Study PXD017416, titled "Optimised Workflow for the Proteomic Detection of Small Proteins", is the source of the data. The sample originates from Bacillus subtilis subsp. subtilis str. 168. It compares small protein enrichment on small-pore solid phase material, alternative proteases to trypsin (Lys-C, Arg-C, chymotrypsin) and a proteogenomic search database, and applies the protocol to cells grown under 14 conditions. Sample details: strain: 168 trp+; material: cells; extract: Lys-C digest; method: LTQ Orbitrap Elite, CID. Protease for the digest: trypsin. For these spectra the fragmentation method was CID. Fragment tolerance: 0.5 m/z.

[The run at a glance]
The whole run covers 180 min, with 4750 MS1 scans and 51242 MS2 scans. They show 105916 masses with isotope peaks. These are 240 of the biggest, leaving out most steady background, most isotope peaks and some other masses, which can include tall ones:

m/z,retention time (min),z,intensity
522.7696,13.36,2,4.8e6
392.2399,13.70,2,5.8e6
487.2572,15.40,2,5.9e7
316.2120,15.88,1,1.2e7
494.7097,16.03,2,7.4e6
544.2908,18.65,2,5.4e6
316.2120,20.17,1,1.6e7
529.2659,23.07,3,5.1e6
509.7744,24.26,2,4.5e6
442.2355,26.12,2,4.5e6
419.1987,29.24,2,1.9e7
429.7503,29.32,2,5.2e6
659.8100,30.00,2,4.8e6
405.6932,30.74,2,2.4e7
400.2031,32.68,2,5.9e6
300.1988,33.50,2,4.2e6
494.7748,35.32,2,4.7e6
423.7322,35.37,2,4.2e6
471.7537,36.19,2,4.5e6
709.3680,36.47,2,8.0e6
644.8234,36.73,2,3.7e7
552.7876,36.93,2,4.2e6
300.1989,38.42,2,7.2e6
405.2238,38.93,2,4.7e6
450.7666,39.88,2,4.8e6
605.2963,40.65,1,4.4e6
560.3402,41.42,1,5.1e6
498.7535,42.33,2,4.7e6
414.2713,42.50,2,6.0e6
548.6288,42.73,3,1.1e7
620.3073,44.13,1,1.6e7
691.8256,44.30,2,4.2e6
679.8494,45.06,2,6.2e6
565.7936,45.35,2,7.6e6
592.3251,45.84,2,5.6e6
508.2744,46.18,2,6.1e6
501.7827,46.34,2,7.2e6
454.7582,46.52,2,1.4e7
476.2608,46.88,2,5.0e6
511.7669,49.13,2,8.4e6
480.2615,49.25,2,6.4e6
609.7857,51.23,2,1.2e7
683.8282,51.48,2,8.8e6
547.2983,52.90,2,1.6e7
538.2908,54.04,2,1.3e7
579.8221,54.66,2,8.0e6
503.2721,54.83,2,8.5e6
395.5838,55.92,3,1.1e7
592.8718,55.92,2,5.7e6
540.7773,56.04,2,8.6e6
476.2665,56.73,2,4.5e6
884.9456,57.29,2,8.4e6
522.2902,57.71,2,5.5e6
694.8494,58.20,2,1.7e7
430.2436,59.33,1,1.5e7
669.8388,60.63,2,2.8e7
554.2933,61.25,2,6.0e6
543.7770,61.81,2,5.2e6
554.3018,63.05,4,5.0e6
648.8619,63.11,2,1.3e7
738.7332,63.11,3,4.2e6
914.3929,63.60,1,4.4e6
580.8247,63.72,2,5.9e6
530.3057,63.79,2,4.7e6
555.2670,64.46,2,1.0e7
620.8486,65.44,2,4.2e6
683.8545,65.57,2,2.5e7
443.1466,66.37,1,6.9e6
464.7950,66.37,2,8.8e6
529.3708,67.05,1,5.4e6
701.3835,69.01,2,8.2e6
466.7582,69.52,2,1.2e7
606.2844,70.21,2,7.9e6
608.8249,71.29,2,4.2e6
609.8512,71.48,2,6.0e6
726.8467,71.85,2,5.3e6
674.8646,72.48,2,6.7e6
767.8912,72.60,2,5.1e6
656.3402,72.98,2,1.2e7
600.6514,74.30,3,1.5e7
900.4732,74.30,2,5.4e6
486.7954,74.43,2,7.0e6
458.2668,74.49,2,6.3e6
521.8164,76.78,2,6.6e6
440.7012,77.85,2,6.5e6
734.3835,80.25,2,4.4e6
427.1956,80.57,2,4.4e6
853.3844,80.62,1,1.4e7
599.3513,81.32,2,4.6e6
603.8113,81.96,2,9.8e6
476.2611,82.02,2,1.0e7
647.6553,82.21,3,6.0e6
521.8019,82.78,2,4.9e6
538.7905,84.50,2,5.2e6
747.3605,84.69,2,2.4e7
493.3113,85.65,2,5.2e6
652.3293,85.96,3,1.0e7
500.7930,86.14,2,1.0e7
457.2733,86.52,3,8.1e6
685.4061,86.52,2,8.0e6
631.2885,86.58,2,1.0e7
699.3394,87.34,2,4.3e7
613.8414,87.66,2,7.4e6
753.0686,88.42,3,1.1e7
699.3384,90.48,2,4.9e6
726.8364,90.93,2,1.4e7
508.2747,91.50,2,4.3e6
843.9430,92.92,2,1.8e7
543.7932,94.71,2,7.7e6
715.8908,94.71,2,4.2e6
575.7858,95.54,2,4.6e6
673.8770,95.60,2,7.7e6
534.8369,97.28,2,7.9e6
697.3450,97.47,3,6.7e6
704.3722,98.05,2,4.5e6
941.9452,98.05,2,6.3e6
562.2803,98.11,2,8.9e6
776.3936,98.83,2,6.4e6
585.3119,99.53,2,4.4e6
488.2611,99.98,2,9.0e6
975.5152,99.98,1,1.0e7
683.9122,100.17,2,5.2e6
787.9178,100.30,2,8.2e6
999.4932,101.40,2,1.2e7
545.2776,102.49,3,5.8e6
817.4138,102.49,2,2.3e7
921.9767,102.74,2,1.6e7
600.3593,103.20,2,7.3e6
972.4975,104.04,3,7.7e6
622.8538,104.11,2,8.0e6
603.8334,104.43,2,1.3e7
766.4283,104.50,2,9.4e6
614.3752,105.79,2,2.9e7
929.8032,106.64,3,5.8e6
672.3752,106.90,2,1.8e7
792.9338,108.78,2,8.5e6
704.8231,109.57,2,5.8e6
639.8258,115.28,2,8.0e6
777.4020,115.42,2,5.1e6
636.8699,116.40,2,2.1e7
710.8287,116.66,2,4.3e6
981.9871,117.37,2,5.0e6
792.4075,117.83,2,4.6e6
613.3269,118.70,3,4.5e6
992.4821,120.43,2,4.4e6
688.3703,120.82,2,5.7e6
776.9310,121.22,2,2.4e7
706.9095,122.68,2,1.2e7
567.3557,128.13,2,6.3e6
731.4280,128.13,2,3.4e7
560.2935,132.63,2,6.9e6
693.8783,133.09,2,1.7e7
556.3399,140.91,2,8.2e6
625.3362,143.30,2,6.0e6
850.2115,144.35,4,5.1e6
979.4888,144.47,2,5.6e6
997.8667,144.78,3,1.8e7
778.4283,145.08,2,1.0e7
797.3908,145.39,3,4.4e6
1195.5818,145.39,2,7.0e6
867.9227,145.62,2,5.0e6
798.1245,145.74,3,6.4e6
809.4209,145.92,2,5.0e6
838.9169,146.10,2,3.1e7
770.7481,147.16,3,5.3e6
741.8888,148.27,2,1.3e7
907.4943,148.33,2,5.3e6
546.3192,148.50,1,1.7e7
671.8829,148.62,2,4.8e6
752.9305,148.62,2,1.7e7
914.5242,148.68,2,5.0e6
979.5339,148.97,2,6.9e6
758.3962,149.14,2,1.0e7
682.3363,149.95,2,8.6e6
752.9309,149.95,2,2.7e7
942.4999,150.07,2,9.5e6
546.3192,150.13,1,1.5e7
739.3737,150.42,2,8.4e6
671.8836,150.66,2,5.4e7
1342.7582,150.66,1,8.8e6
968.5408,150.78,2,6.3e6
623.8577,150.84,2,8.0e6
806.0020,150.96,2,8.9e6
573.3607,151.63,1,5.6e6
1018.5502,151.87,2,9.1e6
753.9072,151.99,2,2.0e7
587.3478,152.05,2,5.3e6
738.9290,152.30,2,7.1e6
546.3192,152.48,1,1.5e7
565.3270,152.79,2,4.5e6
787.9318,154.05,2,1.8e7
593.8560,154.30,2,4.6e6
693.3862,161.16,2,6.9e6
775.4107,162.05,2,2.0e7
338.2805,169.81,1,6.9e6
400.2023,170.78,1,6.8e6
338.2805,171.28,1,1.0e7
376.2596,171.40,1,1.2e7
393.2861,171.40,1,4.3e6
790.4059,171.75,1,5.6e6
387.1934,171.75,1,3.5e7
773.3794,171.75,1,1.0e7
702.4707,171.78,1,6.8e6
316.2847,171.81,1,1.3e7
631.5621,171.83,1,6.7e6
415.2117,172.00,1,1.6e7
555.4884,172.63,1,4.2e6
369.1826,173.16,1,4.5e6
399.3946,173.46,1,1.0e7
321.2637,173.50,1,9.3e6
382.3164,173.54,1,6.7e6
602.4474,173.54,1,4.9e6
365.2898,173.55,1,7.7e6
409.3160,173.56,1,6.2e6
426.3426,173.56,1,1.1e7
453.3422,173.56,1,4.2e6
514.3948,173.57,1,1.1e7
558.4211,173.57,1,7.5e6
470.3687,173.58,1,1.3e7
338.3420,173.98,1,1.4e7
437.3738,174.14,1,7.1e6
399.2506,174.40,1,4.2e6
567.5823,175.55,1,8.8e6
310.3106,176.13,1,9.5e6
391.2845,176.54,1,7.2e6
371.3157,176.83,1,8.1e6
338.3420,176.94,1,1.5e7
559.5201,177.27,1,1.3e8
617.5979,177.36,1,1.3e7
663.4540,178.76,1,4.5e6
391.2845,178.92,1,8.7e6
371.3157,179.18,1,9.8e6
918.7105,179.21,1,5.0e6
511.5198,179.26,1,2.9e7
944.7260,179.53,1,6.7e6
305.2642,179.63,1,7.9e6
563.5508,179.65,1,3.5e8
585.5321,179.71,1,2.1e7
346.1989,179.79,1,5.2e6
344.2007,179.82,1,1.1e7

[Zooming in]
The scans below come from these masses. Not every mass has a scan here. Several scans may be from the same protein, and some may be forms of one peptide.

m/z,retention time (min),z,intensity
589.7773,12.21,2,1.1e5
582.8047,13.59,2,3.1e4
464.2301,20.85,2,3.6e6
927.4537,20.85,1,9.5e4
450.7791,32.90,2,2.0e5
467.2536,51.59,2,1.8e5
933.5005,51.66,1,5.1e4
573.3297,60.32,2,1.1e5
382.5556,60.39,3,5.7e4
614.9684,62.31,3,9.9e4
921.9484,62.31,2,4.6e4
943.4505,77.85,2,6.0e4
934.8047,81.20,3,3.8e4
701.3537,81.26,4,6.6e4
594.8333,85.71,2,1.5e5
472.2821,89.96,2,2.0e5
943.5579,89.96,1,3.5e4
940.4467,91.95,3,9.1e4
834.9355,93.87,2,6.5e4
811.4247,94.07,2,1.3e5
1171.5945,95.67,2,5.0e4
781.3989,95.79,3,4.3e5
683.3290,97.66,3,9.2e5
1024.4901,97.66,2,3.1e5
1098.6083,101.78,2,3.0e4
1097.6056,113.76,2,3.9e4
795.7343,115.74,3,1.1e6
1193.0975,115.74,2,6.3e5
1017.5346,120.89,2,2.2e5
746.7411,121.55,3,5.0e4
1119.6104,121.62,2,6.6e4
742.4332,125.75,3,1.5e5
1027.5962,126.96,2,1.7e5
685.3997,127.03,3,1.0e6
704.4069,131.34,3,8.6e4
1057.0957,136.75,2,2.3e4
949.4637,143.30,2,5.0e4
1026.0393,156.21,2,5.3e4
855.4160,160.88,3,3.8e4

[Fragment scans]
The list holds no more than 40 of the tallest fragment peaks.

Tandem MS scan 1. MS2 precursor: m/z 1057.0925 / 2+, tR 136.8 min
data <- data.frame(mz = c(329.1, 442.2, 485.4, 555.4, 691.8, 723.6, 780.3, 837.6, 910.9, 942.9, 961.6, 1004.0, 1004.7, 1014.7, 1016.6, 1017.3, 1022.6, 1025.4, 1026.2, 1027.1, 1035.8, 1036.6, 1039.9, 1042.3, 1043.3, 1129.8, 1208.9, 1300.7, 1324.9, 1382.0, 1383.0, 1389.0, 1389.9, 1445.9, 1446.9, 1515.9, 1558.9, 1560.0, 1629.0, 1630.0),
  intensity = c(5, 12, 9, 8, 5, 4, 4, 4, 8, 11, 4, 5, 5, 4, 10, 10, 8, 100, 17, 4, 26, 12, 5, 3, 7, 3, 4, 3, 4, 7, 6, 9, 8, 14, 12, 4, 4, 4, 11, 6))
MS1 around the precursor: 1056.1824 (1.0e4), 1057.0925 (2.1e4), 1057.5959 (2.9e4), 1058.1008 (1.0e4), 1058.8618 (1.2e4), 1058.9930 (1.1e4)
Putative IDs:
#1 (carb)-ADVLLLGPQVRYM(ox)LPQLK (confidence 0.40)
#2 none of these (confidence 0.60)
Ions assigned: y4 485.4; y11 1389.0; y12 1445.9; y12²⁺ 723.6; y13 1558.9; y13²⁺ 780.3; y16²⁺ 942.9; b3 329.1; b4 442.2; b5 555.4; b13 1515.9; b14 1629.0; y11 isotope 1389.9; y12 isotope 1446.9; y13 isotope 1560.0; b14 isotope 1630.0

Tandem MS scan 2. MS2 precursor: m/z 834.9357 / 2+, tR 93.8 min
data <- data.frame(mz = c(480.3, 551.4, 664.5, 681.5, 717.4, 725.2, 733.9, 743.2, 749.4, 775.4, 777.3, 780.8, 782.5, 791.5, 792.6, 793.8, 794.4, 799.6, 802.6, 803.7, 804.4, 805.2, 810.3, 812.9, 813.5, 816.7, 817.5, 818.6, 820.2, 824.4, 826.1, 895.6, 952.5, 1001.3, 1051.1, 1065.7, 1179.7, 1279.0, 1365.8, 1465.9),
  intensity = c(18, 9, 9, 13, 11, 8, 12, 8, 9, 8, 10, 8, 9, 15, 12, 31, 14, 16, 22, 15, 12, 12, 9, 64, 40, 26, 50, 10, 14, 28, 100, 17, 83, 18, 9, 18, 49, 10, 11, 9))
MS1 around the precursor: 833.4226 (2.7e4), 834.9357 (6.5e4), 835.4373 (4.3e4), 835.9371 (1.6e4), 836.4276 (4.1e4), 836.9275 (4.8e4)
Putative IDs:
#1 TTTSVNLGAC(cam)LAYIGK (confidence 0.99)
Ions assigned: y4 480.3; y5 551.4; y6 664.5; y7 824.4; y8 895.6; y9 952.5; y10 1065.7; y11 1179.7; y13 1365.8; y14²⁺ 733.9; b7 717.4; b14 1465.9; y15-H2O²⁺ 775.4; p-H2O²⁺ 826.1

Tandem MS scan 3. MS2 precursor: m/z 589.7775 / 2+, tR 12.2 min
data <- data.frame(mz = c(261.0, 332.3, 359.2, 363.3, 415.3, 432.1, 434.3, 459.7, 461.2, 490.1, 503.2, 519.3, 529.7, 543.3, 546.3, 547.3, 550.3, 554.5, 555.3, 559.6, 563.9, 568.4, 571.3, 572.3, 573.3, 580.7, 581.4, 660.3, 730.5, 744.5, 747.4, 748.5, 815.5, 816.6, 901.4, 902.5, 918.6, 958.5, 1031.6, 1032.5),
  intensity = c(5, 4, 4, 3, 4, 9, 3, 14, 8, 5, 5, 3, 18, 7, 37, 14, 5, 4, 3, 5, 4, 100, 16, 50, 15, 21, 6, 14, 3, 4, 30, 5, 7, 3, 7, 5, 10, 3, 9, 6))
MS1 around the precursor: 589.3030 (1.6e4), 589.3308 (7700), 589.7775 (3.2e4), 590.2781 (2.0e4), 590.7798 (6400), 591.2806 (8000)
Putative IDs:
#1 MEK(carb)SAQEQGK (confidence 0.90)
Ions assigned: y3 332.3; y4 461.2; y6 660.3; y7 747.4; y8 918.6; y8²⁺ 459.7; b2 261.0; b3 432.1; b4 519.3; y5-H2O 571.3; y8-NH3 901.4; b8-NH3 958.5; b5-H2O or y5-NH3 572.3; p-H2O²⁺ 580.7; y7 isotope 748.5

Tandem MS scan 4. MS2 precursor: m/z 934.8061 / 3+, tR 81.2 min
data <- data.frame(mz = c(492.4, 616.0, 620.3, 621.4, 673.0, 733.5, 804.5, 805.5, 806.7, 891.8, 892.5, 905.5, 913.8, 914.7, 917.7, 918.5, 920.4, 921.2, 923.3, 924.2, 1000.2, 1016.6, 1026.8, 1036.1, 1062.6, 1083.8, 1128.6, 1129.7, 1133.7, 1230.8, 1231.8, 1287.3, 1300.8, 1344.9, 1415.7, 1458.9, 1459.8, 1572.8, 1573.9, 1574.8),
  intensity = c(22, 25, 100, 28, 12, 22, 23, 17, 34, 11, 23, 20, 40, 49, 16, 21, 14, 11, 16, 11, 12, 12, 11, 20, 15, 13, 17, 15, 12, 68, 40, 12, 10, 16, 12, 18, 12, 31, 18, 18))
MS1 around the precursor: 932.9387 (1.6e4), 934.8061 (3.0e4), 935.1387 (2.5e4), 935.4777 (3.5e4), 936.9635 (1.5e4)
Putative IDs:
#1 NVGDTRVGDTITSAANPAEEALPGYRK (confidence 0.90)
Ions assigned: y5 620.3; y6 733.5; y7 804.5; y9 1062.6; y10 1133.7; y11 1230.8; y12²⁺ 673.0; y13 1415.7; y23³⁺ 806.7; b9 914.7; b11 1128.6; b15 1458.9; b16 1572.8; b20²⁺ 1000.2; b21-H2O²⁺ 1026.8; y26²⁺ or y12 1344.9; y5 isotope 621.4; b11 isotope 1129.7; y11 isotope 1231.8; b15 isotope 1459.8

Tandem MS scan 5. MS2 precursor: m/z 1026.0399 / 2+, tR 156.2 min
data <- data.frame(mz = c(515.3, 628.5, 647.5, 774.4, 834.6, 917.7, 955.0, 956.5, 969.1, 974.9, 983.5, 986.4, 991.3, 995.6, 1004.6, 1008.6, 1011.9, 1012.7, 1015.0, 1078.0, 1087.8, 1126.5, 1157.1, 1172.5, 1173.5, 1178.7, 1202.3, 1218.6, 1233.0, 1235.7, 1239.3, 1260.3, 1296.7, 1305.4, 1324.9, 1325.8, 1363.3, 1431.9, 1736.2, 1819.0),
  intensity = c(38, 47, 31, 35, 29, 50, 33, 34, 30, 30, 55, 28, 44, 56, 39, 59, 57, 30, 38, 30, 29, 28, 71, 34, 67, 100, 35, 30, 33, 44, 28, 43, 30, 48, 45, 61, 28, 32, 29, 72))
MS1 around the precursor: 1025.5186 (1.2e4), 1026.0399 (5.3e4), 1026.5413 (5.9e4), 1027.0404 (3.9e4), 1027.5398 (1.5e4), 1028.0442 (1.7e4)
Putative IDs:
#1 (carb)-MNILLVC(cam)AAGMSTSLLVSK (confidence 0.40)
#2 none of these (confidence 0.60)
Ions assigned: y8 834.6; y13 1324.9; b4 515.3; b5 628.5

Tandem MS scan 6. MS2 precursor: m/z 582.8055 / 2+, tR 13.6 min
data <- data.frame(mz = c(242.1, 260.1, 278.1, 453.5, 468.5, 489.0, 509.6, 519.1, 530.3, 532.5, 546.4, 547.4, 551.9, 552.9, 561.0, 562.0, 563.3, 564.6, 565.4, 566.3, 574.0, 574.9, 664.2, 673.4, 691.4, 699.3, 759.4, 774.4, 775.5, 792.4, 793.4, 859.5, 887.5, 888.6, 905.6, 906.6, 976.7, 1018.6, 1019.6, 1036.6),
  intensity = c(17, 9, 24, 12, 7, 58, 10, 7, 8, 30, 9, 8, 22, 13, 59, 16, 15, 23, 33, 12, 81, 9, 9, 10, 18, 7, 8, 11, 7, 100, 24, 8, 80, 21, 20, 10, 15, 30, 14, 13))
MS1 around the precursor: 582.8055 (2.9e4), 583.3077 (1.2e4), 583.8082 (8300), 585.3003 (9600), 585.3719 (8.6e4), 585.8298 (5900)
Putative IDs:
#1 TSAITQREMK (confidence 0.99)
Ions assigned: y2 278.1; y4 563.3; y5 691.4; y6 792.4; y7 905.6; y7²⁺ 453.5; y8 976.7; y8²⁺ 489.0; y9²⁺ 532.5; b3 260.1; b8 887.5; b9 1018.6; y4-NH3 546.4; y5-H2O 673.4; y6-H2O 774.4; b3-H2O 242.1; a8 859.5; p-H2O²⁺ 574.0; y6 isotope 793.4; b8 isotope 888.6; y7 isotope 906.6; b9 isotope 1019.6

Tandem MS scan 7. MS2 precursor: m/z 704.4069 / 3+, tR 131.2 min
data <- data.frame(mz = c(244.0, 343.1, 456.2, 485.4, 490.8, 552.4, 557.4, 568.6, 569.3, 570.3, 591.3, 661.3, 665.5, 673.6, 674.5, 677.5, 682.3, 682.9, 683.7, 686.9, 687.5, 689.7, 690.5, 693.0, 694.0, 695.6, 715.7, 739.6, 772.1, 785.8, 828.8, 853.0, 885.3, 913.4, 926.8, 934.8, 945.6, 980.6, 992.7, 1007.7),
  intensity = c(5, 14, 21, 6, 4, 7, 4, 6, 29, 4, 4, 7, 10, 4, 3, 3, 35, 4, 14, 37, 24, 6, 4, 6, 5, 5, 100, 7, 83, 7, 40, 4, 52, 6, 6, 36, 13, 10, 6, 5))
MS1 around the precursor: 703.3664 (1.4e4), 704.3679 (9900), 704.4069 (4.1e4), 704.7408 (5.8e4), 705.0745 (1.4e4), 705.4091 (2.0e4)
Putative IDs:
#1 (cam)-ADVLLLGPQVRYMLPQLK (confidence 0.35)
#2 none of these (confidence 0.65)
Ions assigned: y4 485.4; y11²⁺ 686.9; y12²⁺ 715.7; y13²⁺ 772.1; y14²⁺ 828.8; y15²⁺ 885.3; y16²⁺ 934.8; b2 244.0; b3 343.1; b4 456.2; b5 569.3; b6 682.3; b7 739.6; b16²⁺ 926.8; b6-NH3 665.5; b12-H2O²⁺ 682.9; b12-NH3²⁺ 683.7; b5 isotope 570.3

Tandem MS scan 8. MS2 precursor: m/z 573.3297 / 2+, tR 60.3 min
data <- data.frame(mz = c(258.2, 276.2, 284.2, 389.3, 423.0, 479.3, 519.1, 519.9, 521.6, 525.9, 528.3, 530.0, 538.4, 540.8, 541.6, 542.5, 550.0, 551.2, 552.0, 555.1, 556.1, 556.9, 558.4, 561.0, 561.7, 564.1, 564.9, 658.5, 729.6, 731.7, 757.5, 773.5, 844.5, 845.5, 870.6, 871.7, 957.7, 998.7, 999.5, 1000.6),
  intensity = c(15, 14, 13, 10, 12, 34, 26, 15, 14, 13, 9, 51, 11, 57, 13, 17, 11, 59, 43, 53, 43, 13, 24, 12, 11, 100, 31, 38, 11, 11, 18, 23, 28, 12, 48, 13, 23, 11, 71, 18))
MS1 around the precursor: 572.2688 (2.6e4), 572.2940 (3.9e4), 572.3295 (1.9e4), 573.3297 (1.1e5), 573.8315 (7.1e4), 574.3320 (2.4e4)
Putative IDs:
#1 STLADRILEK (confidence 0.99)
Ions assigned: y2 276.2; y3 389.3; y5 658.5; y6 773.5; y7 844.5; y7²⁺ 423.0; y8 957.7; y8²⁺ 479.3; y9²⁺ 530.0; b7 757.5; b8 870.6; b9 999.5; y2-H2O 258.2; b3-H2O 284.2; p-H2O²⁺ 564.1; y7 isotope 845.5; b8 isotope 871.7; b9 isotope 1000.6

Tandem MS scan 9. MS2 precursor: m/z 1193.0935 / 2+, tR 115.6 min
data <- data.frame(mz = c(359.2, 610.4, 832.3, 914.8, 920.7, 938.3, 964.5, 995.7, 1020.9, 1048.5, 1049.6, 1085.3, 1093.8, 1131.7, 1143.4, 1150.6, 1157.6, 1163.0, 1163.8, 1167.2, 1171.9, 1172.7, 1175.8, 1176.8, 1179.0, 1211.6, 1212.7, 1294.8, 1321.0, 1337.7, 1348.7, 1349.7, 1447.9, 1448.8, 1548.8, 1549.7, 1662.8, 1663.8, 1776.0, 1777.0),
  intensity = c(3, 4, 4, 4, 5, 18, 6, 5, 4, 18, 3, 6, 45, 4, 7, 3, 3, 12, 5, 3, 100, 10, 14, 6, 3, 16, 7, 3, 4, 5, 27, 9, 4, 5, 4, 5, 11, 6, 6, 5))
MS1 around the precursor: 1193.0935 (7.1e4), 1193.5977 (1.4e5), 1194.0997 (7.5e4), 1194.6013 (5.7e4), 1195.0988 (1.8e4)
Putative IDs:
#1 (carb)-GVPVDVINTVHYGTC(cam)NGAEVLK (confidence 0.85)
#2 none of these (confidence 0.15)
Ions assigned: y3 359.2; y10 1048.5; y11 1211.6; y12 1348.7; y14 1548.8; y15 1662.8; y16 1776.0; y17²⁺ 938.3; y18²⁺ 995.7; y20²⁺ 1093.8; y21²⁺ 1143.4; b6 610.4; b12 1337.7; b11-NH3 1157.6; y10 isotope 1049.6; y11 isotope 1212.7; y12 isotope 1349.7; y14 isotope 1549.7; y15 isotope 1663.8; y16 isotope 1777.0

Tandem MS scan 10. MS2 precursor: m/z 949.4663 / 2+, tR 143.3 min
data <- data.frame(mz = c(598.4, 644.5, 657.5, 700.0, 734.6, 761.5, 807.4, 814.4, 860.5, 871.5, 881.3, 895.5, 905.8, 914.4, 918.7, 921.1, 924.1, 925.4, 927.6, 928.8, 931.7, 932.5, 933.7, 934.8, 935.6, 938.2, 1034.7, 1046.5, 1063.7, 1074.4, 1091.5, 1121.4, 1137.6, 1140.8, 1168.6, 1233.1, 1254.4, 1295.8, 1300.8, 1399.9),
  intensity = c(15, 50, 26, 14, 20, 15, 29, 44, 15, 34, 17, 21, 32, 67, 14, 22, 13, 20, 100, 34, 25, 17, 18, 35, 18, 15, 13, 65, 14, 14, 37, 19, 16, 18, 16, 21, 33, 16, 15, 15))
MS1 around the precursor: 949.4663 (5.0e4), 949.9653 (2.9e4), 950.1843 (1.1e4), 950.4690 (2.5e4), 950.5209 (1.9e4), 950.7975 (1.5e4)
Putative IDs:
#1 (carb)-LNPMVYC(cam)GLYPIDTAK (confidence 0.90)
Ions assigned: y6 644.5; y7 807.4; y10 1137.6; y11 1300.8; y12 1399.9; y14²⁺ 814.4; y15²⁺ 871.5; b5 598.4; b6 761.5; b9 1091.5; b10 1254.4; b9-NH3 1074.4

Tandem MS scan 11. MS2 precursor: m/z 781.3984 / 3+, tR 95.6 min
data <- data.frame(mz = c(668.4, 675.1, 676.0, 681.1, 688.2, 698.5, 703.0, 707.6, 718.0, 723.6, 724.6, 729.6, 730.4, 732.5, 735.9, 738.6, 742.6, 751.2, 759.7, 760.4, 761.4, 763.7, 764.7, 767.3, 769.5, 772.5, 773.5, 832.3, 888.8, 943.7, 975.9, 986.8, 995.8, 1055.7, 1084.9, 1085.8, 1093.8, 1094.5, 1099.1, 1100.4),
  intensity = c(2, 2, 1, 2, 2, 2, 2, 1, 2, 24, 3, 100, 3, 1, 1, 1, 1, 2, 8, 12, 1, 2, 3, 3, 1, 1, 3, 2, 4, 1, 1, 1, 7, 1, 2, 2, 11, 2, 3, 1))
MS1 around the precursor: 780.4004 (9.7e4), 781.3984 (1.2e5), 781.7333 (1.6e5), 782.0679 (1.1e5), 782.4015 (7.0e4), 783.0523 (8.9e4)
Putative IDs:
#1 GVPVDVINTVHYGTC(cam)NGAEVLK (confidence 0.90)
Ions assigned: y18²⁺ 995.8; y20²⁺ 1093.8; y20³⁺ 729.6

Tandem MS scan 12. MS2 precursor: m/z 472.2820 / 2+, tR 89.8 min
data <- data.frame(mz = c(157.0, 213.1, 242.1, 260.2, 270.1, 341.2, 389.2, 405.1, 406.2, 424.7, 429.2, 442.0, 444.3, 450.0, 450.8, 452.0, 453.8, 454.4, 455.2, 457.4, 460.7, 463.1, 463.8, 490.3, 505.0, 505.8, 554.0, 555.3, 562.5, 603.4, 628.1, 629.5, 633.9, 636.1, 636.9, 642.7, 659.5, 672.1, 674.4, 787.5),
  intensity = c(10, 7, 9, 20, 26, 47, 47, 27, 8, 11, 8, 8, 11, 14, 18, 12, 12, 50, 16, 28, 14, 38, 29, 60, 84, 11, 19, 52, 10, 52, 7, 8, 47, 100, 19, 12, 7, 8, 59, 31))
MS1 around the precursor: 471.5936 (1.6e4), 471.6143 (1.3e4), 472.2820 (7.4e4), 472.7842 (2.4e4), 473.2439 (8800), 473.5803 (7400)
Putative IDs:
#1 (carb)-IIAITNQK (confidence 0.90)
Ions assigned: y3 389.2; y4 490.3; y5 603.4; y6 674.4; y7 787.5; b1 157.0; b2 270.1; b3 341.2; b4 454.4; b5 555.3; a2 242.1; p-H2O²⁺ 463.1; b4 isotope 455.2

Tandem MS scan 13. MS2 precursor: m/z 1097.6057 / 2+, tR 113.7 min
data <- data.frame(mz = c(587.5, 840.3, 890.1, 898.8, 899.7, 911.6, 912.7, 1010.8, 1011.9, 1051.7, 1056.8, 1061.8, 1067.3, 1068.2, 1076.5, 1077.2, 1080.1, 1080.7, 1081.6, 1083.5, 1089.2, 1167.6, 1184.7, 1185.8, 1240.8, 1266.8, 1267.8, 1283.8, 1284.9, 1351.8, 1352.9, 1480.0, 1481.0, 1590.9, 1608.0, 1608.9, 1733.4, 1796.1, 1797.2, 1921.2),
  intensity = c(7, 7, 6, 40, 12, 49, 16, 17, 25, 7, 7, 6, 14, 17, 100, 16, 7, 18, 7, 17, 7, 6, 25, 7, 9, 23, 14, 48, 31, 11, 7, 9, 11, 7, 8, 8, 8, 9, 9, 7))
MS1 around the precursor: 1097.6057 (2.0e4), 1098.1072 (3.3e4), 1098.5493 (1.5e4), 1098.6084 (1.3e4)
Putative IDs:
#1 (carb)-ELIPRQQFEVPVQAAIGQK (confidence 0.40)
#2 none of these (confidence 0.60)
Ions assigned: y6 587.5; y9 911.6; y10 1010.8; y16 1796.1; y16²⁺ 898.8; y18²⁺ 1011.9; b9 1184.7; b10 1283.8; b12 1480.0; b13 1608.0; b14²⁺ 840.3; b9-NH3 1167.6; b10-NH3 1266.8; b13-NH3 1590.9; y9 isotope 912.7; b9 isotope 1185.8; b10-NH3 isotope 1267.8; b10 isotope 1284.9; b13 isotope 1608.9; y16 isotope 1797.2

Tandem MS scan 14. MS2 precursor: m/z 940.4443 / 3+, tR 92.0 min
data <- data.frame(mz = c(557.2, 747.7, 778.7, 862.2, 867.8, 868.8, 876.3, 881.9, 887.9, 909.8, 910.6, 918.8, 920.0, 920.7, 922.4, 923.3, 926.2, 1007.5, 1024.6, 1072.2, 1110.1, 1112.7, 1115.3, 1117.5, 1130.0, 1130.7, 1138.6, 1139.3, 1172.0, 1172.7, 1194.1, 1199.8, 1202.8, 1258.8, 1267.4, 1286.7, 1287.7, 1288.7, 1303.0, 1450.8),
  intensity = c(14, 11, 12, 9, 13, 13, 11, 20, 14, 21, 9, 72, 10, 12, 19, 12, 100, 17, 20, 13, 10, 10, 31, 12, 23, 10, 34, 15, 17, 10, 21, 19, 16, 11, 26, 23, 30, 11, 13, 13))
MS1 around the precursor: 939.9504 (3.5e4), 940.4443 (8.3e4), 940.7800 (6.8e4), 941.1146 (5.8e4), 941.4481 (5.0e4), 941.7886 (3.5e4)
Putative IDs:
#1 SAQEQGK(carb)DYTIWAVSGDSVQNHIDK (confidence 0.35)
#2 none of these (confidence 0.65)
Ions assigned: y10 1112.7; y11 1199.8; y14²⁺ 778.7; y19²⁺ 1110.1; y20²⁺ 1138.6; y21²⁺ 1202.8; y22²⁺ 1267.4; y23³⁺ 887.9; b12 1450.8; y8-H2O 922.4; y15³⁺ or y10²⁺ 557.2; y18²⁺ or b19-H2O²⁺ 1024.6; y8-H2O isotope 923.3

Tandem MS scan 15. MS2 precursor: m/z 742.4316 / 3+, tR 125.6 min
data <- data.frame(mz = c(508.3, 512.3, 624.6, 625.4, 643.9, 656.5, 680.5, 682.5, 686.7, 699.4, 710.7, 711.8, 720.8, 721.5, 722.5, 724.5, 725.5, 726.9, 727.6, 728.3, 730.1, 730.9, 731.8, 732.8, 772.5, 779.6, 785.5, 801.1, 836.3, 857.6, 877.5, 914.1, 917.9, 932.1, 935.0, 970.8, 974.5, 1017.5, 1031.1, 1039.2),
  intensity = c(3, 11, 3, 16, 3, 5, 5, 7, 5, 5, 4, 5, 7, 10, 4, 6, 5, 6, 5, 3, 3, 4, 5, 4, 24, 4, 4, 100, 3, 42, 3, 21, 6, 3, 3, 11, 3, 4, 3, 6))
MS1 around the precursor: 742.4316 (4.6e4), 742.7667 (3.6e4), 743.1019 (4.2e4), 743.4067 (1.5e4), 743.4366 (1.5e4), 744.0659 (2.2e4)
Putative IDs:
#1 ADVLLLGPQVRYMLPQLK(carb)K (confidence 0.25)
#2 ADVLLLGPQVRYMLPQLKK(carb) (confidence 0.05)
#3 none of these (confidence 0.70)
Ions assigned, taking the likeliest candidate: y5 656.5; y12²⁺ 772.5; y13²⁺ 801.1; y14²⁺ 857.6; y15²⁺ 914.1; y16²⁺ 970.8; b5 512.3; b6 625.4; b7 682.5; b8 779.6; b14²⁺ 785.5

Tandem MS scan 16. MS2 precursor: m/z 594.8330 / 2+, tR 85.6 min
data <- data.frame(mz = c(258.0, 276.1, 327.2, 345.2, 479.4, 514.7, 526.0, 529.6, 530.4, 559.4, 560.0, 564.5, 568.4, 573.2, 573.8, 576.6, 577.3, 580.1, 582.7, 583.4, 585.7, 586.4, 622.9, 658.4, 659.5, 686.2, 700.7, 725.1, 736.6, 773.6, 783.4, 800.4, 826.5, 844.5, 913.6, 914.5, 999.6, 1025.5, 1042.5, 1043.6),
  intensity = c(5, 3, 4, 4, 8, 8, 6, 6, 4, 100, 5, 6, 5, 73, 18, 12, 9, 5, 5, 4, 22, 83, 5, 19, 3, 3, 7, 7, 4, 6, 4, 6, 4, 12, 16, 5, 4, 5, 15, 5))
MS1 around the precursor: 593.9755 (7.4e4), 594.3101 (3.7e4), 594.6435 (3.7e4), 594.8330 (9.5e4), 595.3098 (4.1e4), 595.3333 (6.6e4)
Compared with scan 8, the neutral mass is about 43.01 Da heavier. The peaks in common include scan 8's y2, y5, y6, y7 and y8²⁺. Moved by the same mass: scan 8's b7 to 800.4, b8 to 913.6, b9 to 1042.5.
Putative IDs:
#1 (carb)-STLADRILEK (confidence 0.85)
#2 none of these (confidence 0.15)
Ions assigned: y2 276.1; y5 658.4; y6 773.6; y7 844.5; y8²⁺ 479.4; b3 345.2; b7 800.4; b8 913.6; b9 1042.5; y7-H2O 826.5; b3-H2O 327.2; b7-NH3 783.4; b9-NH3 1025.5; p-H2O²⁺ 585.7; b8 isotope 914.5; b9 isotope 1043.6

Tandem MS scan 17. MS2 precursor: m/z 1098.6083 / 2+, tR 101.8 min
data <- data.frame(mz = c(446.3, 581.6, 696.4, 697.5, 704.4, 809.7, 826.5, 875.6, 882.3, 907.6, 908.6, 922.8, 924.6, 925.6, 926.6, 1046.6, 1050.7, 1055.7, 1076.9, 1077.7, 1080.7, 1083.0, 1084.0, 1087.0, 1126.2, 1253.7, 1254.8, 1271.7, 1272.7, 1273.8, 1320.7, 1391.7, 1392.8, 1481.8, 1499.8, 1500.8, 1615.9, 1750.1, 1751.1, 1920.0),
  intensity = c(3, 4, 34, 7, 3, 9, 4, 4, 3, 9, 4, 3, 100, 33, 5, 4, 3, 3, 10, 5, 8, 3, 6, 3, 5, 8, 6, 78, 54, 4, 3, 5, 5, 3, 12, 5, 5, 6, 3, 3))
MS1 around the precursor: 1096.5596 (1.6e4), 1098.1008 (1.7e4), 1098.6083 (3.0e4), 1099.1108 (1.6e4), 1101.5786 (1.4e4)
Putative IDs:
#1 RVLLVDIDPQGNATSGLGIEK with an M+1 precursor (confidence 0.90)
Ions assigned: y4 446.3; y9 875.6; y11 1046.6; y13 1271.7; y15 1499.8; b5 581.6; b6 696.4; b7 809.7; b8 924.6; b12 1320.7; b13 1391.7; b17 1750.1; b19 1920.0; y13-H2O 1253.7; y15-H2O 1481.8; b8-NH3 907.6; b6 isotope 697.5; b8-NH3 isotope 908.6; b8 isotope 925.6; y13-H2O isotope 1254.8; y13 isotope 1272.7; b13 isotope 1392.8; y15 isotope 1500.8; b17 isotope 1751.1

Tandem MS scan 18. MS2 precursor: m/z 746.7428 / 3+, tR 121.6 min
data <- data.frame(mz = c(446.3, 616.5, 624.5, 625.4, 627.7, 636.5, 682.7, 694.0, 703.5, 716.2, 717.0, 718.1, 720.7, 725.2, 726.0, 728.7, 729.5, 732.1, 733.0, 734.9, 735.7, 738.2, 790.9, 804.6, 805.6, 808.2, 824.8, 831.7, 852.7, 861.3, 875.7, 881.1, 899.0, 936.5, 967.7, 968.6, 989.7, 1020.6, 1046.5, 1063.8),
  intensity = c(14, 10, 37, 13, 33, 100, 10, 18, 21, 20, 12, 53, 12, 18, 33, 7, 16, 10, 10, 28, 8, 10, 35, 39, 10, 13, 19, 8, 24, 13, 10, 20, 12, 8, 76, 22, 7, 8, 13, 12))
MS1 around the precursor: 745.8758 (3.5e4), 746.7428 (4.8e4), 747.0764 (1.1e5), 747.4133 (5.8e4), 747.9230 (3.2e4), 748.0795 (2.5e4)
Putative IDs:
#1 (carb)-RVLLVDIDPQGNATSGLGIEK (confidence 0.80)
#2 none of these (confidence 0.20)
Ions assigned: y4 446.3; y6 616.5; y7 703.5; y8 804.6; y9 875.7; y10 989.7; y13²⁺ 636.5; y14²⁺ 694.0; y16²⁺ 808.2; b5 624.5; b7 852.7; b8 967.7; b12²⁺ 682.7; b13²⁺ 718.1; b16-H2O²⁺ 831.7; y11 or b20²⁺ 1046.5; y8 isotope 805.6; b8 isotope 968.6

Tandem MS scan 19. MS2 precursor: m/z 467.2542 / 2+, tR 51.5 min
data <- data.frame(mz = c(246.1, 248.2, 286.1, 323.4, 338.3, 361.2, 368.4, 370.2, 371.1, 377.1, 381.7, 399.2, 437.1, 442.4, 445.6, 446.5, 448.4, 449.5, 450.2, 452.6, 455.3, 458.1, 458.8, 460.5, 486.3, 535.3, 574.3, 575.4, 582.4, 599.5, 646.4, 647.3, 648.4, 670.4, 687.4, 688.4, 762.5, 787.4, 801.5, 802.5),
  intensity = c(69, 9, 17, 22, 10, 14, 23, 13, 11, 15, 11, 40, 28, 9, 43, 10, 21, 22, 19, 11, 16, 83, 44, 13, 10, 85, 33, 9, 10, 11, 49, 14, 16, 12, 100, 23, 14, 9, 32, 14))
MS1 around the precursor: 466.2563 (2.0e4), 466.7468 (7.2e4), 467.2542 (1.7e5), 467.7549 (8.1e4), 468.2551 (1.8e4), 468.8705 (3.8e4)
Putative IDs:
#1 (carb)-GANISSITK (confidence 0.85)
#2 none of these (confidence 0.15)
Ions assigned: y2 248.2; y3 361.2; y4 448.4; y5 535.3; y6 648.4; y7 762.5; y7²⁺ 381.7; b3 286.1; b4 399.2; b5 486.3; b8 787.4; p-H2O²⁺ 458.1

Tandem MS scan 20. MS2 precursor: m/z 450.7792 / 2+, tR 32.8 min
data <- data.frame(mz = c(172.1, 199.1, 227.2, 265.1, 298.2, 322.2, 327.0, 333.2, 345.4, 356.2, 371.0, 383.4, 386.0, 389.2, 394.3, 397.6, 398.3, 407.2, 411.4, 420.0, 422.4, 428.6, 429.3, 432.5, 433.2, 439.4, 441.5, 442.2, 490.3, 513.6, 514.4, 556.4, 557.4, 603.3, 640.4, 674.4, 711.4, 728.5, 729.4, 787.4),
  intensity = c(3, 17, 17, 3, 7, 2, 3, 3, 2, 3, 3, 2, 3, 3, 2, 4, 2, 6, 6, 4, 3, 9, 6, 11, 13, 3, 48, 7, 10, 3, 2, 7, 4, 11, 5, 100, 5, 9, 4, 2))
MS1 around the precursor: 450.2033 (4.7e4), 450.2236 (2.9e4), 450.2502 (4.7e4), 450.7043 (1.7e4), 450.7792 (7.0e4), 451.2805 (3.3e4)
Relative to scan 12, the neutral mass is about 43.01 Da lighter. Recurring here: that scan's y3, y4, y5, y6 and y7. Moved by the same mass: scan 12's b2 to 227.2, b3 to 298.2, b4 to 411.4.
Putative IDs:
#1 IIAITNQK (confidence 0.98)
Ions assigned: y3 389.2; y4 490.3; y5 603.3; y6 674.4; y7 787.4; b2 227.2; b3 298.2; b4 411.4; a2 199.1; p-H2O²⁺ 441.5

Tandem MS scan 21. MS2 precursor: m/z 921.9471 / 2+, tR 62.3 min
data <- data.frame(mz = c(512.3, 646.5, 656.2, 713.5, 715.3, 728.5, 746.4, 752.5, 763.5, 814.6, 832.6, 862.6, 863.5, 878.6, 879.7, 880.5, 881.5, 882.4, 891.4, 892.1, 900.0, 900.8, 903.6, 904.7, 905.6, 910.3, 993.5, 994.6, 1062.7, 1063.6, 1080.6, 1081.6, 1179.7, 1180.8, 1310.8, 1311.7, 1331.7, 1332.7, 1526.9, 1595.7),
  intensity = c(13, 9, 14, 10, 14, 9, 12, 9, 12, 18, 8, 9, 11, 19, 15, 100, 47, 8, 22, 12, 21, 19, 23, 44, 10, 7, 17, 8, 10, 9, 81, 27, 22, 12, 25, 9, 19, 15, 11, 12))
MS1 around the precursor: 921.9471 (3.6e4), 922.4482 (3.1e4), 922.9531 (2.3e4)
Putative IDs:
#1 TNTTDMVSIPRDTYTK (confidence 0.99)
Ions assigned: y4 512.3; y7 880.5; y8 993.5; y9 1080.6; y10 1179.7; y11 1310.8; y11²⁺ 656.2; y12²⁺ 713.5; y13 1526.9; y14²⁺ 814.6; b7 763.5; b12 1331.7; b14 1595.7; y7-NH3 863.5; b7-NH3 746.4; y7-H2O or y15-H2O²⁺ 862.6; y7 isotope 881.5; y8 isotope 994.6; y9 isotope 1081.6; y10 isotope 1180.8; y11 isotope 1311.7; b12 isotope 1332.7

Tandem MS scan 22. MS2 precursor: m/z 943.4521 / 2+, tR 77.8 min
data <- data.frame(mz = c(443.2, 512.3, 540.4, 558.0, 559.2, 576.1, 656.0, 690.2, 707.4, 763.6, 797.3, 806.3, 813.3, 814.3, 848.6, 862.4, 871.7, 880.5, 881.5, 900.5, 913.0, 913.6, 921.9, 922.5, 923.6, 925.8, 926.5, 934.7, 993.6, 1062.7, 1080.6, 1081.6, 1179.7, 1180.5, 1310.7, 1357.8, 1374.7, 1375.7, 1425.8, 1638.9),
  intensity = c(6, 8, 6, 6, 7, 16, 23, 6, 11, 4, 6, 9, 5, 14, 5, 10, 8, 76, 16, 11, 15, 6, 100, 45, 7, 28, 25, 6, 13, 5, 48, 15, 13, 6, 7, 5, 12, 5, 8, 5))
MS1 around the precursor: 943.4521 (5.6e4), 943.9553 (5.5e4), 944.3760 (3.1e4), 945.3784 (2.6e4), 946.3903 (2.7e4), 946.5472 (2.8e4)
Against scan 21, this peptide measures about 43.01 Da heavier. The peaks in common include that scan's y4, y7, y8, y9, y10, y11, y11²⁺ and y14²⁺. Shifted by that mass: that scan's b7 to 806.3, b12 to 1374.7, b14 to 1638.9.
Putative IDs:
#1 (carb)-TNTTDMVSIPRDTYTK (confidence 0.90)
Ions assigned: y4 512.3; y7 880.5; y8 993.6; y9 1080.6; y10 1179.7; y11 1310.7; y11²⁺ 656.0; y12 1425.8; y14²⁺ 814.3; y15²⁺ 871.7; b5 576.1; b6 707.4; b7 806.3; b12 1374.7; b14 1638.9; y9-H2O 1062.7; b4-H2O 443.2; b5-NH3 559.2; b6-NH3 690.2; b12-NH3 1357.8; y7 isotope 881.5; y9 isotope 1081.6; y10 isotope 1180.5; b12 isotope 1375.7

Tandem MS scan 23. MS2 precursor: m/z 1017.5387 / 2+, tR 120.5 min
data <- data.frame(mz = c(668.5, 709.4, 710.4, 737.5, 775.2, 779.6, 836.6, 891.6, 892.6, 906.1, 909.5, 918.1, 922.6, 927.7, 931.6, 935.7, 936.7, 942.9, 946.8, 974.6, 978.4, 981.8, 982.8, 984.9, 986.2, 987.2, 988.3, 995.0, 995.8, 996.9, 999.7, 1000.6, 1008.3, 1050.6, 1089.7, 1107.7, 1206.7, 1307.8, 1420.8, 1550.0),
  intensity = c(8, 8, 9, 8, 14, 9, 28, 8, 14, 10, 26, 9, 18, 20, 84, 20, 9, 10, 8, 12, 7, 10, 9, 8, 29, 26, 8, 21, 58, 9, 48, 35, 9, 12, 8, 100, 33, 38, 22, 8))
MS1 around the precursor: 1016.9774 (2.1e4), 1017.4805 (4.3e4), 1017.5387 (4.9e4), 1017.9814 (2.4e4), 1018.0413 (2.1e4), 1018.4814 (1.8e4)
Putative IDs:
#1 ATPTNELTVGDVGFLTASIK (confidence 0.99)
Ions assigned: y7 779.6; y8 836.6; y9 935.7; y10 1050.6; y11 1107.7; y12 1206.7; y13 1307.8; y14 1420.8; y15 1550.0; y18²⁺ 931.6; b9 927.7; y11-H2O 1089.7; y18-H2O²⁺ 922.6; b7-H2O 709.4; b7-NH3 710.4; b9-H2O 909.5; y9 isotope 936.7

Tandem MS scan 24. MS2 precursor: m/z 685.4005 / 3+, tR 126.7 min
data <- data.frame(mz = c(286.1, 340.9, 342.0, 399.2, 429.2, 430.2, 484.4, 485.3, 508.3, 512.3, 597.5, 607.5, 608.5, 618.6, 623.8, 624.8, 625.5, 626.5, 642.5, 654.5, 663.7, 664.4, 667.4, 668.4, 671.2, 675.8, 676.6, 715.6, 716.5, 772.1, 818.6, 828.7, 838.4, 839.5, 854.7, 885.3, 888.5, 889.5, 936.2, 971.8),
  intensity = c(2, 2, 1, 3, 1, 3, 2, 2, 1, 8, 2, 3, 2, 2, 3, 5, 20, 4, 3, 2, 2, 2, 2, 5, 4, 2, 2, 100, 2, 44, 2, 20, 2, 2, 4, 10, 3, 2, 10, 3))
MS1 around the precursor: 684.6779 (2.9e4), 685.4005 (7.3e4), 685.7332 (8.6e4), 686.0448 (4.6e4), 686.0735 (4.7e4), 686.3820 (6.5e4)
Putative IDs:
#1 ADVLLLGPQVRYMLPQLK (confidence 0.90)
Ions assigned: y4 485.3; y12²⁺ 715.6; y13²⁺ 772.1; y14²⁺ 828.7; y15²⁺ 885.3; b4 399.2; b5 512.3; b6 625.5; b12²⁺ 663.7; b6-H2O 607.5; b6 isotope 626.5

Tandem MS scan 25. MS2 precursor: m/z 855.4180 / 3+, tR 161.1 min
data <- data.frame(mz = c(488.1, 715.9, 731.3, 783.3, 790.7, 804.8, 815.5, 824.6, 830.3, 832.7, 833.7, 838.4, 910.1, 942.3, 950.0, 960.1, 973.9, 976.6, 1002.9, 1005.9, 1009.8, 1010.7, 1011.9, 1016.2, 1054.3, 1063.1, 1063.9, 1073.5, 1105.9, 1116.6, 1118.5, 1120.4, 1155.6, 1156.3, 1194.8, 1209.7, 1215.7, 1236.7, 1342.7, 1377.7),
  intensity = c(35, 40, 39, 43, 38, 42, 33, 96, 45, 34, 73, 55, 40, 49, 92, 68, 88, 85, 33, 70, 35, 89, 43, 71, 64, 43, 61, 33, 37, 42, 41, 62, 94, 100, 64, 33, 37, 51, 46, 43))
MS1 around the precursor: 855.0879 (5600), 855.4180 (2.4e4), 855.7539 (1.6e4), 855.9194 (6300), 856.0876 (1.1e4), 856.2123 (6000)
Putative IDs:
#1 (carb)-ADVEQC(cam)VYDILVDDADVIDIIK (confidence 0.35)
#2 none of these (confidence 0.65)
Ions assigned: y4 488.1; y7 815.5; y10 1116.6; y11 1215.7; y16²⁺ 910.1; y18²⁺ 1054.3; y19²⁺ 1118.5; b21²⁺ 1209.7

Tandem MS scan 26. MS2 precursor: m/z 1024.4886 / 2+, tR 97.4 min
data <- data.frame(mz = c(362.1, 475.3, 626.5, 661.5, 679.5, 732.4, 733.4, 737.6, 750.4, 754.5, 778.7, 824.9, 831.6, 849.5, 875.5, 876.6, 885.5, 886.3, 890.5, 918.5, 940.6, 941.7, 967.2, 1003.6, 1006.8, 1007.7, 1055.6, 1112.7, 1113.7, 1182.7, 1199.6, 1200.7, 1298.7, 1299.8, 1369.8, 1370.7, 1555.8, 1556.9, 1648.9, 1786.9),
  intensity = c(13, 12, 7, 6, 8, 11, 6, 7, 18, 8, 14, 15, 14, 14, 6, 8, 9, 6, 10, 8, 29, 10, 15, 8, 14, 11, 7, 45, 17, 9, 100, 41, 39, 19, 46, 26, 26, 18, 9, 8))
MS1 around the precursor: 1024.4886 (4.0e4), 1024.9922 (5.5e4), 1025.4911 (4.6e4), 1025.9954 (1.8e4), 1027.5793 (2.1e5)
Putative IDs:
#1 DYTIWAVSGDSVQNHIDK (confidence 0.99)
Ions assigned: y5 626.5; y6 754.5; y8 940.6; y9 1055.6; y10 1112.7; y11 1199.6; y12 1298.7; y13 1369.8; y14 1555.8; y14²⁺ 778.7; y17²⁺ 967.2; b5 679.5; b6 750.4; b7 849.5; b16 1786.9; y6-NH3 737.6; y11-NH3 1182.7; y16-H2O²⁺ 876.6; b3-H2O 362.1; b4-H2O 475.3; b5-H2O 661.5; b6-H2O 732.4; b7-H2O 831.6; b8-H2O 918.5; y8 isotope 941.7; y10 isotope 1113.7; y11 isotope 1200.7; y12 isotope 1299.8; y13 isotope 1370.7; y14 isotope 1556.9

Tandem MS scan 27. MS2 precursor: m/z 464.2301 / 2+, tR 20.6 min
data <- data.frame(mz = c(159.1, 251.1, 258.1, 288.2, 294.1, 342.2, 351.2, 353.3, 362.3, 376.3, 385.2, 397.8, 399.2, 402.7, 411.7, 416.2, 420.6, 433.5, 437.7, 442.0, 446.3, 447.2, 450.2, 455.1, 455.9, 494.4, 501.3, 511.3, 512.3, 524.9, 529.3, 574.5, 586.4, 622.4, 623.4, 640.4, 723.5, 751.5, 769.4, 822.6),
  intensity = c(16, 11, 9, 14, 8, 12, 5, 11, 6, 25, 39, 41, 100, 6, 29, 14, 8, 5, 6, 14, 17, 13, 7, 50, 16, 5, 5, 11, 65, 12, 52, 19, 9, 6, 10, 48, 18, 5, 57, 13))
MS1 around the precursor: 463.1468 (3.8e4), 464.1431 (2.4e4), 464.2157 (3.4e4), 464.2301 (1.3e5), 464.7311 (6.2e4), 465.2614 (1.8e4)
Putative IDs:
#1 SAEQLGHVS (confidence 0.99)
Ions assigned: y3 342.2; y4 399.2; y5 512.3; y6 640.4; y7 769.4; y7²⁺ 385.2; b2 159.1; b3 288.2; b4 416.2; b5 529.3; b6 586.4; b7 723.5; b7²⁺ 362.3; y5-H2O 494.4; y6-H2O 622.4; y6-NH3 623.4; y7-H2O 751.5; y7-H2O²⁺ 376.3; b5-H2O 511.3; a5 501.3; b8²⁺ or y8-H2O²⁺ 411.7; p-H2O²⁺ 455.1

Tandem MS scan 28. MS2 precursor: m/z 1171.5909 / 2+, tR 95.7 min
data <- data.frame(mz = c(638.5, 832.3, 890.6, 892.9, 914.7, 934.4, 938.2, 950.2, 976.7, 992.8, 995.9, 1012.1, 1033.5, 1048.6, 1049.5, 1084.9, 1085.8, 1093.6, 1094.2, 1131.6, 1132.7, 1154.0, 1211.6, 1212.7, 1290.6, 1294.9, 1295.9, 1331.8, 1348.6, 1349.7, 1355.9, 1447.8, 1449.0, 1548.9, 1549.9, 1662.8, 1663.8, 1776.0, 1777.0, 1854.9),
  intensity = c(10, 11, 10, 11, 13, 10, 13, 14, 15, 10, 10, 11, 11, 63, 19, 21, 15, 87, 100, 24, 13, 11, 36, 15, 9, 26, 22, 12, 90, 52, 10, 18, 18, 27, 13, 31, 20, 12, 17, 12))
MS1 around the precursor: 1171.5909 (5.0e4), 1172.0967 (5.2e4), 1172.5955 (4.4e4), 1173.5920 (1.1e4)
Compared with scan 9, this peptide measures about 43.01 Da lighter. The peaks in common include scan 9's y11, y12, y14, y15, y16, y17²⁺, y18²⁺ and y20²⁺. Shifted by that mass: that scan's b12 to 1294.9.
Putative IDs:
#1 GVPVDVINTVHYGTC(cam)NGAEVLK (confidence 0.99)
Ions assigned: y8 890.6; y10 1048.6; y11 1211.6; y12 1348.6; y13 1447.8; y14 1548.9; y15 1662.8; y15²⁺ 832.3; y16 1776.0; y17²⁺ 938.2; y18²⁺ 995.9; y20²⁺ 1093.6; b11 1131.6; b12 1294.9; b18 1854.9; b19²⁺ 992.8; b10-H2O 976.7; y10 isotope 1049.5; b11 isotope 1132.7; y11 isotope 1212.7; b12 isotope 1295.9; y12 isotope 1349.7; y13 isotope 1449.0; y14 isotope 1549.9; y15 isotope 1663.8

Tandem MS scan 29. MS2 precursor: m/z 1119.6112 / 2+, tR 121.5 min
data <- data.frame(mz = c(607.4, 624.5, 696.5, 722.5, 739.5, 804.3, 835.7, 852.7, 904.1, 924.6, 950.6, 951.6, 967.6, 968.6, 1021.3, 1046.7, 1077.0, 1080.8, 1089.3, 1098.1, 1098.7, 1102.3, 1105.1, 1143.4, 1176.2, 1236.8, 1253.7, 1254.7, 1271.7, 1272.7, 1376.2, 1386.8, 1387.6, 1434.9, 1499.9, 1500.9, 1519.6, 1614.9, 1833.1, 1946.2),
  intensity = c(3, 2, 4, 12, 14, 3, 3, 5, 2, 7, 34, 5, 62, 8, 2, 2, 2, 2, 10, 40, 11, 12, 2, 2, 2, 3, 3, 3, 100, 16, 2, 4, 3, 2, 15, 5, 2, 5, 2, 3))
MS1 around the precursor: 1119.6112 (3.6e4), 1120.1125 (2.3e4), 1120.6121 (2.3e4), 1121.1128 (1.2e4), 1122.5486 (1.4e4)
Putative IDs:
#1 (carb)-RVLLVDIDPQGNATSGLGIEK (confidence 0.35)
#2 none of these (confidence 0.65)
Ions assigned: y13 1271.7; y14 1386.8; y15 1499.9; y16 1614.9; b5 624.5; b6 739.5; b7 852.7; b8 967.6; b13 1434.9; y13-H2O 1253.7; y13-NH3 1254.7; b5-NH3 607.4; b6-NH3 722.5; b7-NH3 835.7; b8-NH3 950.6; b18-NH3 1833.1; b19-NH3 1946.2; b8-NH3 isotope 951.6; b8 isotope 968.6; y13 isotope 1272.7; y14 isotope 1387.6; y15 isotope 1500.9

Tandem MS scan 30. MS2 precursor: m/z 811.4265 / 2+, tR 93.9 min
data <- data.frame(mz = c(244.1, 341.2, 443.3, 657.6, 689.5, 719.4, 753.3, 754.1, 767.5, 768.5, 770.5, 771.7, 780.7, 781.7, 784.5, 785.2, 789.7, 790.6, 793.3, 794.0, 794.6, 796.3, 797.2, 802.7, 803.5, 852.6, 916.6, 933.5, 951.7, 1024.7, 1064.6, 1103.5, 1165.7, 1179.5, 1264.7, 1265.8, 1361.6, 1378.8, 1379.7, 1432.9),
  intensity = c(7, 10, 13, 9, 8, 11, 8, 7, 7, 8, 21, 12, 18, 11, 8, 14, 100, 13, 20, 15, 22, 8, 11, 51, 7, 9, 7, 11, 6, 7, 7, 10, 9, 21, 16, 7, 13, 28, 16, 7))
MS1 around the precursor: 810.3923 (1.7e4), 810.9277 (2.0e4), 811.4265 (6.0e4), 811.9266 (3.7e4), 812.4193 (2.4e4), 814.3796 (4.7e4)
Putative IDs:
#1 (carb)-GRADTLIYMTVNPK (confidence 0.75)
#2 none of these (confidence 0.25)
Ions assigned: y2 244.1; y6 689.5; y7 852.6; b4 443.3; b7 770.5; b8 933.5; b9 1064.6; b10 1165.7; b11 1264.7; b12 1378.8; y3-NH3 341.2; b7-NH3 753.3; b8-NH3 916.6; b12-NH3 1361.6; p-H2O²⁺ 802.7; b7 isotope 771.7; b11 isotope 1265.8; b12 isotope 1379.7

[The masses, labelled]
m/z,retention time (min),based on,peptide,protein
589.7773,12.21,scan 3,MEK(carb)SAQEQGK,licB
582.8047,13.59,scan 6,TSAITQREMK,lepA
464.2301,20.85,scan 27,SAEQLGHVS,licB
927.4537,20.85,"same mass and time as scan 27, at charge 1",SAEQLGHVS,licB
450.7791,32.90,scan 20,IIAITNQK,soj
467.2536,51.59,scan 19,(carb)-GANISSITK,tagU
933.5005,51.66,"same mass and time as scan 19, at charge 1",(carb)-GANISSITK,tagU
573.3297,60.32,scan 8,STLADRILEK,lepA
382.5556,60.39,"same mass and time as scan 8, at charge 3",STLADRILEK,lepA
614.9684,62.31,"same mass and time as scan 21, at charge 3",TNTTDMVSIPRDTYTK,tagU
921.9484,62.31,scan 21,TNTTDMVSIPRDTYTK,tagU
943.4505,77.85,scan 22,(carb)-TNTTDMVSIPRDTYTK,tagU
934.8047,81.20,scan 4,NVGDTRVGDTITSAANPAEEALPGYRK,lepA
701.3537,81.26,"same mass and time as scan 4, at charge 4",NVGDTRVGDTITSAANPAEEALPGYRK,lepA
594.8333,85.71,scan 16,(carb)-STLADRILEK,lepA
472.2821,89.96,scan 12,(carb)-IIAITNQK,soj
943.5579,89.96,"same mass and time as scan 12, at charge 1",(carb)-IIAITNQK,soj
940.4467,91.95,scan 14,SAQEQGK(carb)DYTIWAVSGDSVQNHIDK (only a guess),"licB, if the peptide is right"
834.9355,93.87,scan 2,TTTSVNLGAC(cam)LAYIGK,soj
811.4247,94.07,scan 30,(carb)-GRADTLIYMTVNPK (uncertain),"tagU, if the peptide is right"
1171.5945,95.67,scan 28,GVPVDVINTVHYGTC(cam)NGAEVLK,licB
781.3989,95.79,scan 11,GVPVDVINTVHYGTC(cam)NGAEVLK,licB
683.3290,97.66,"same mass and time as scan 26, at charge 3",DYTIWAVSGDSVQNHIDK,licB
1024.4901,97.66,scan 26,DYTIWAVSGDSVQNHIDK,licB
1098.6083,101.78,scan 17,RVLLVDIDPQGNATSGLGIEK with an M+1 precursor,soj
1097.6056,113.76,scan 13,(carb)-ELIPRQQFEVPVQAAIGQK (only a guess),"lepA, if the peptide is right"
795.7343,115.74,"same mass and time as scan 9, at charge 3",(carb)-GVPVDVINTVHYGTC(cam)NGAEVLK,licB
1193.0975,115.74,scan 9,(carb)-GVPVDVINTVHYGTC(cam)NGAEVLK,licB
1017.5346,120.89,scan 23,ATPTNELTVGDVGFLTASIK,lepA
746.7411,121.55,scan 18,(carb)-RVLLVDIDPQGNATSGLGIEK (uncertain),"soj, if the peptide is right"
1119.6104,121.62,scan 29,(carb)-RVLLVDIDPQGNATSGLGIEK (only a guess),"soj, if the peptide is right"
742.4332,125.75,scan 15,ADVLLLGPQVRYMLPQLK(carb)K (only a guess),"licB, if the peptide is right"
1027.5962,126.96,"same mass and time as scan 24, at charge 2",ADVLLLGPQVRYMLPQLK,licB
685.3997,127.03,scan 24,ADVLLLGPQVRYMLPQLK,licB
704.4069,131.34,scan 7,(cam)-ADVLLLGPQVRYMLPQLK (only a guess),"licB, if the peptide is right"
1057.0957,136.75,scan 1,(carb)-ADVLLLGPQVRYM(ox)LPQLK (only a guess),"licB, if the peptide is right"
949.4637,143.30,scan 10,(carb)-LNPMVYC(cam)GLYPIDTAK,lepA
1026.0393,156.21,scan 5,(carb)-MNILLVC(cam)AAGMSTSLLVSK (only a guess),"licB, if the peptide is right"
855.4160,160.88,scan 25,(carb)-ADVEQC(cam)VYDILVDDADVIDIIK (only a guess),"soj, if the peptide is right"

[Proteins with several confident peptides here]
- Scans 2, 12, 17 and 20: 3 peptides of Sporulation initiation inhibitor protein Soj (soj, P37522). These scans cover residues 4-11 and 17-53 of its 253 residues. Scans 18, 25 and 29 may belong here too.
- Scans 3, 9, 11, 24, 26, 27 and 28: 5 peptides of Lichenan-specific phosphotransferase enzyme IIB component (licB, P46318). These scans cover residues 20-65 and 72-102 of its 102 residues. Scans 1, 5, 7, 14 and 15 may belong here too.
- Scans 4, 6, 8, 10, 16 and 23: 5 peptides of Elongation factor 4 (lepA, P37949). These scans cover residues 28-47 and 254-316 of its 612 residues. Scan 13 may belong here too.
- Scans 19, 21 and 22: 2 peptides of Polyisoprenyl-teichoic acid--peptidoglycan teichoic acid transferase TagU (tagU, Q02115). These scans cover residues 96-111 and 225-233 of its 306 residues. Scan 30 may belong here too.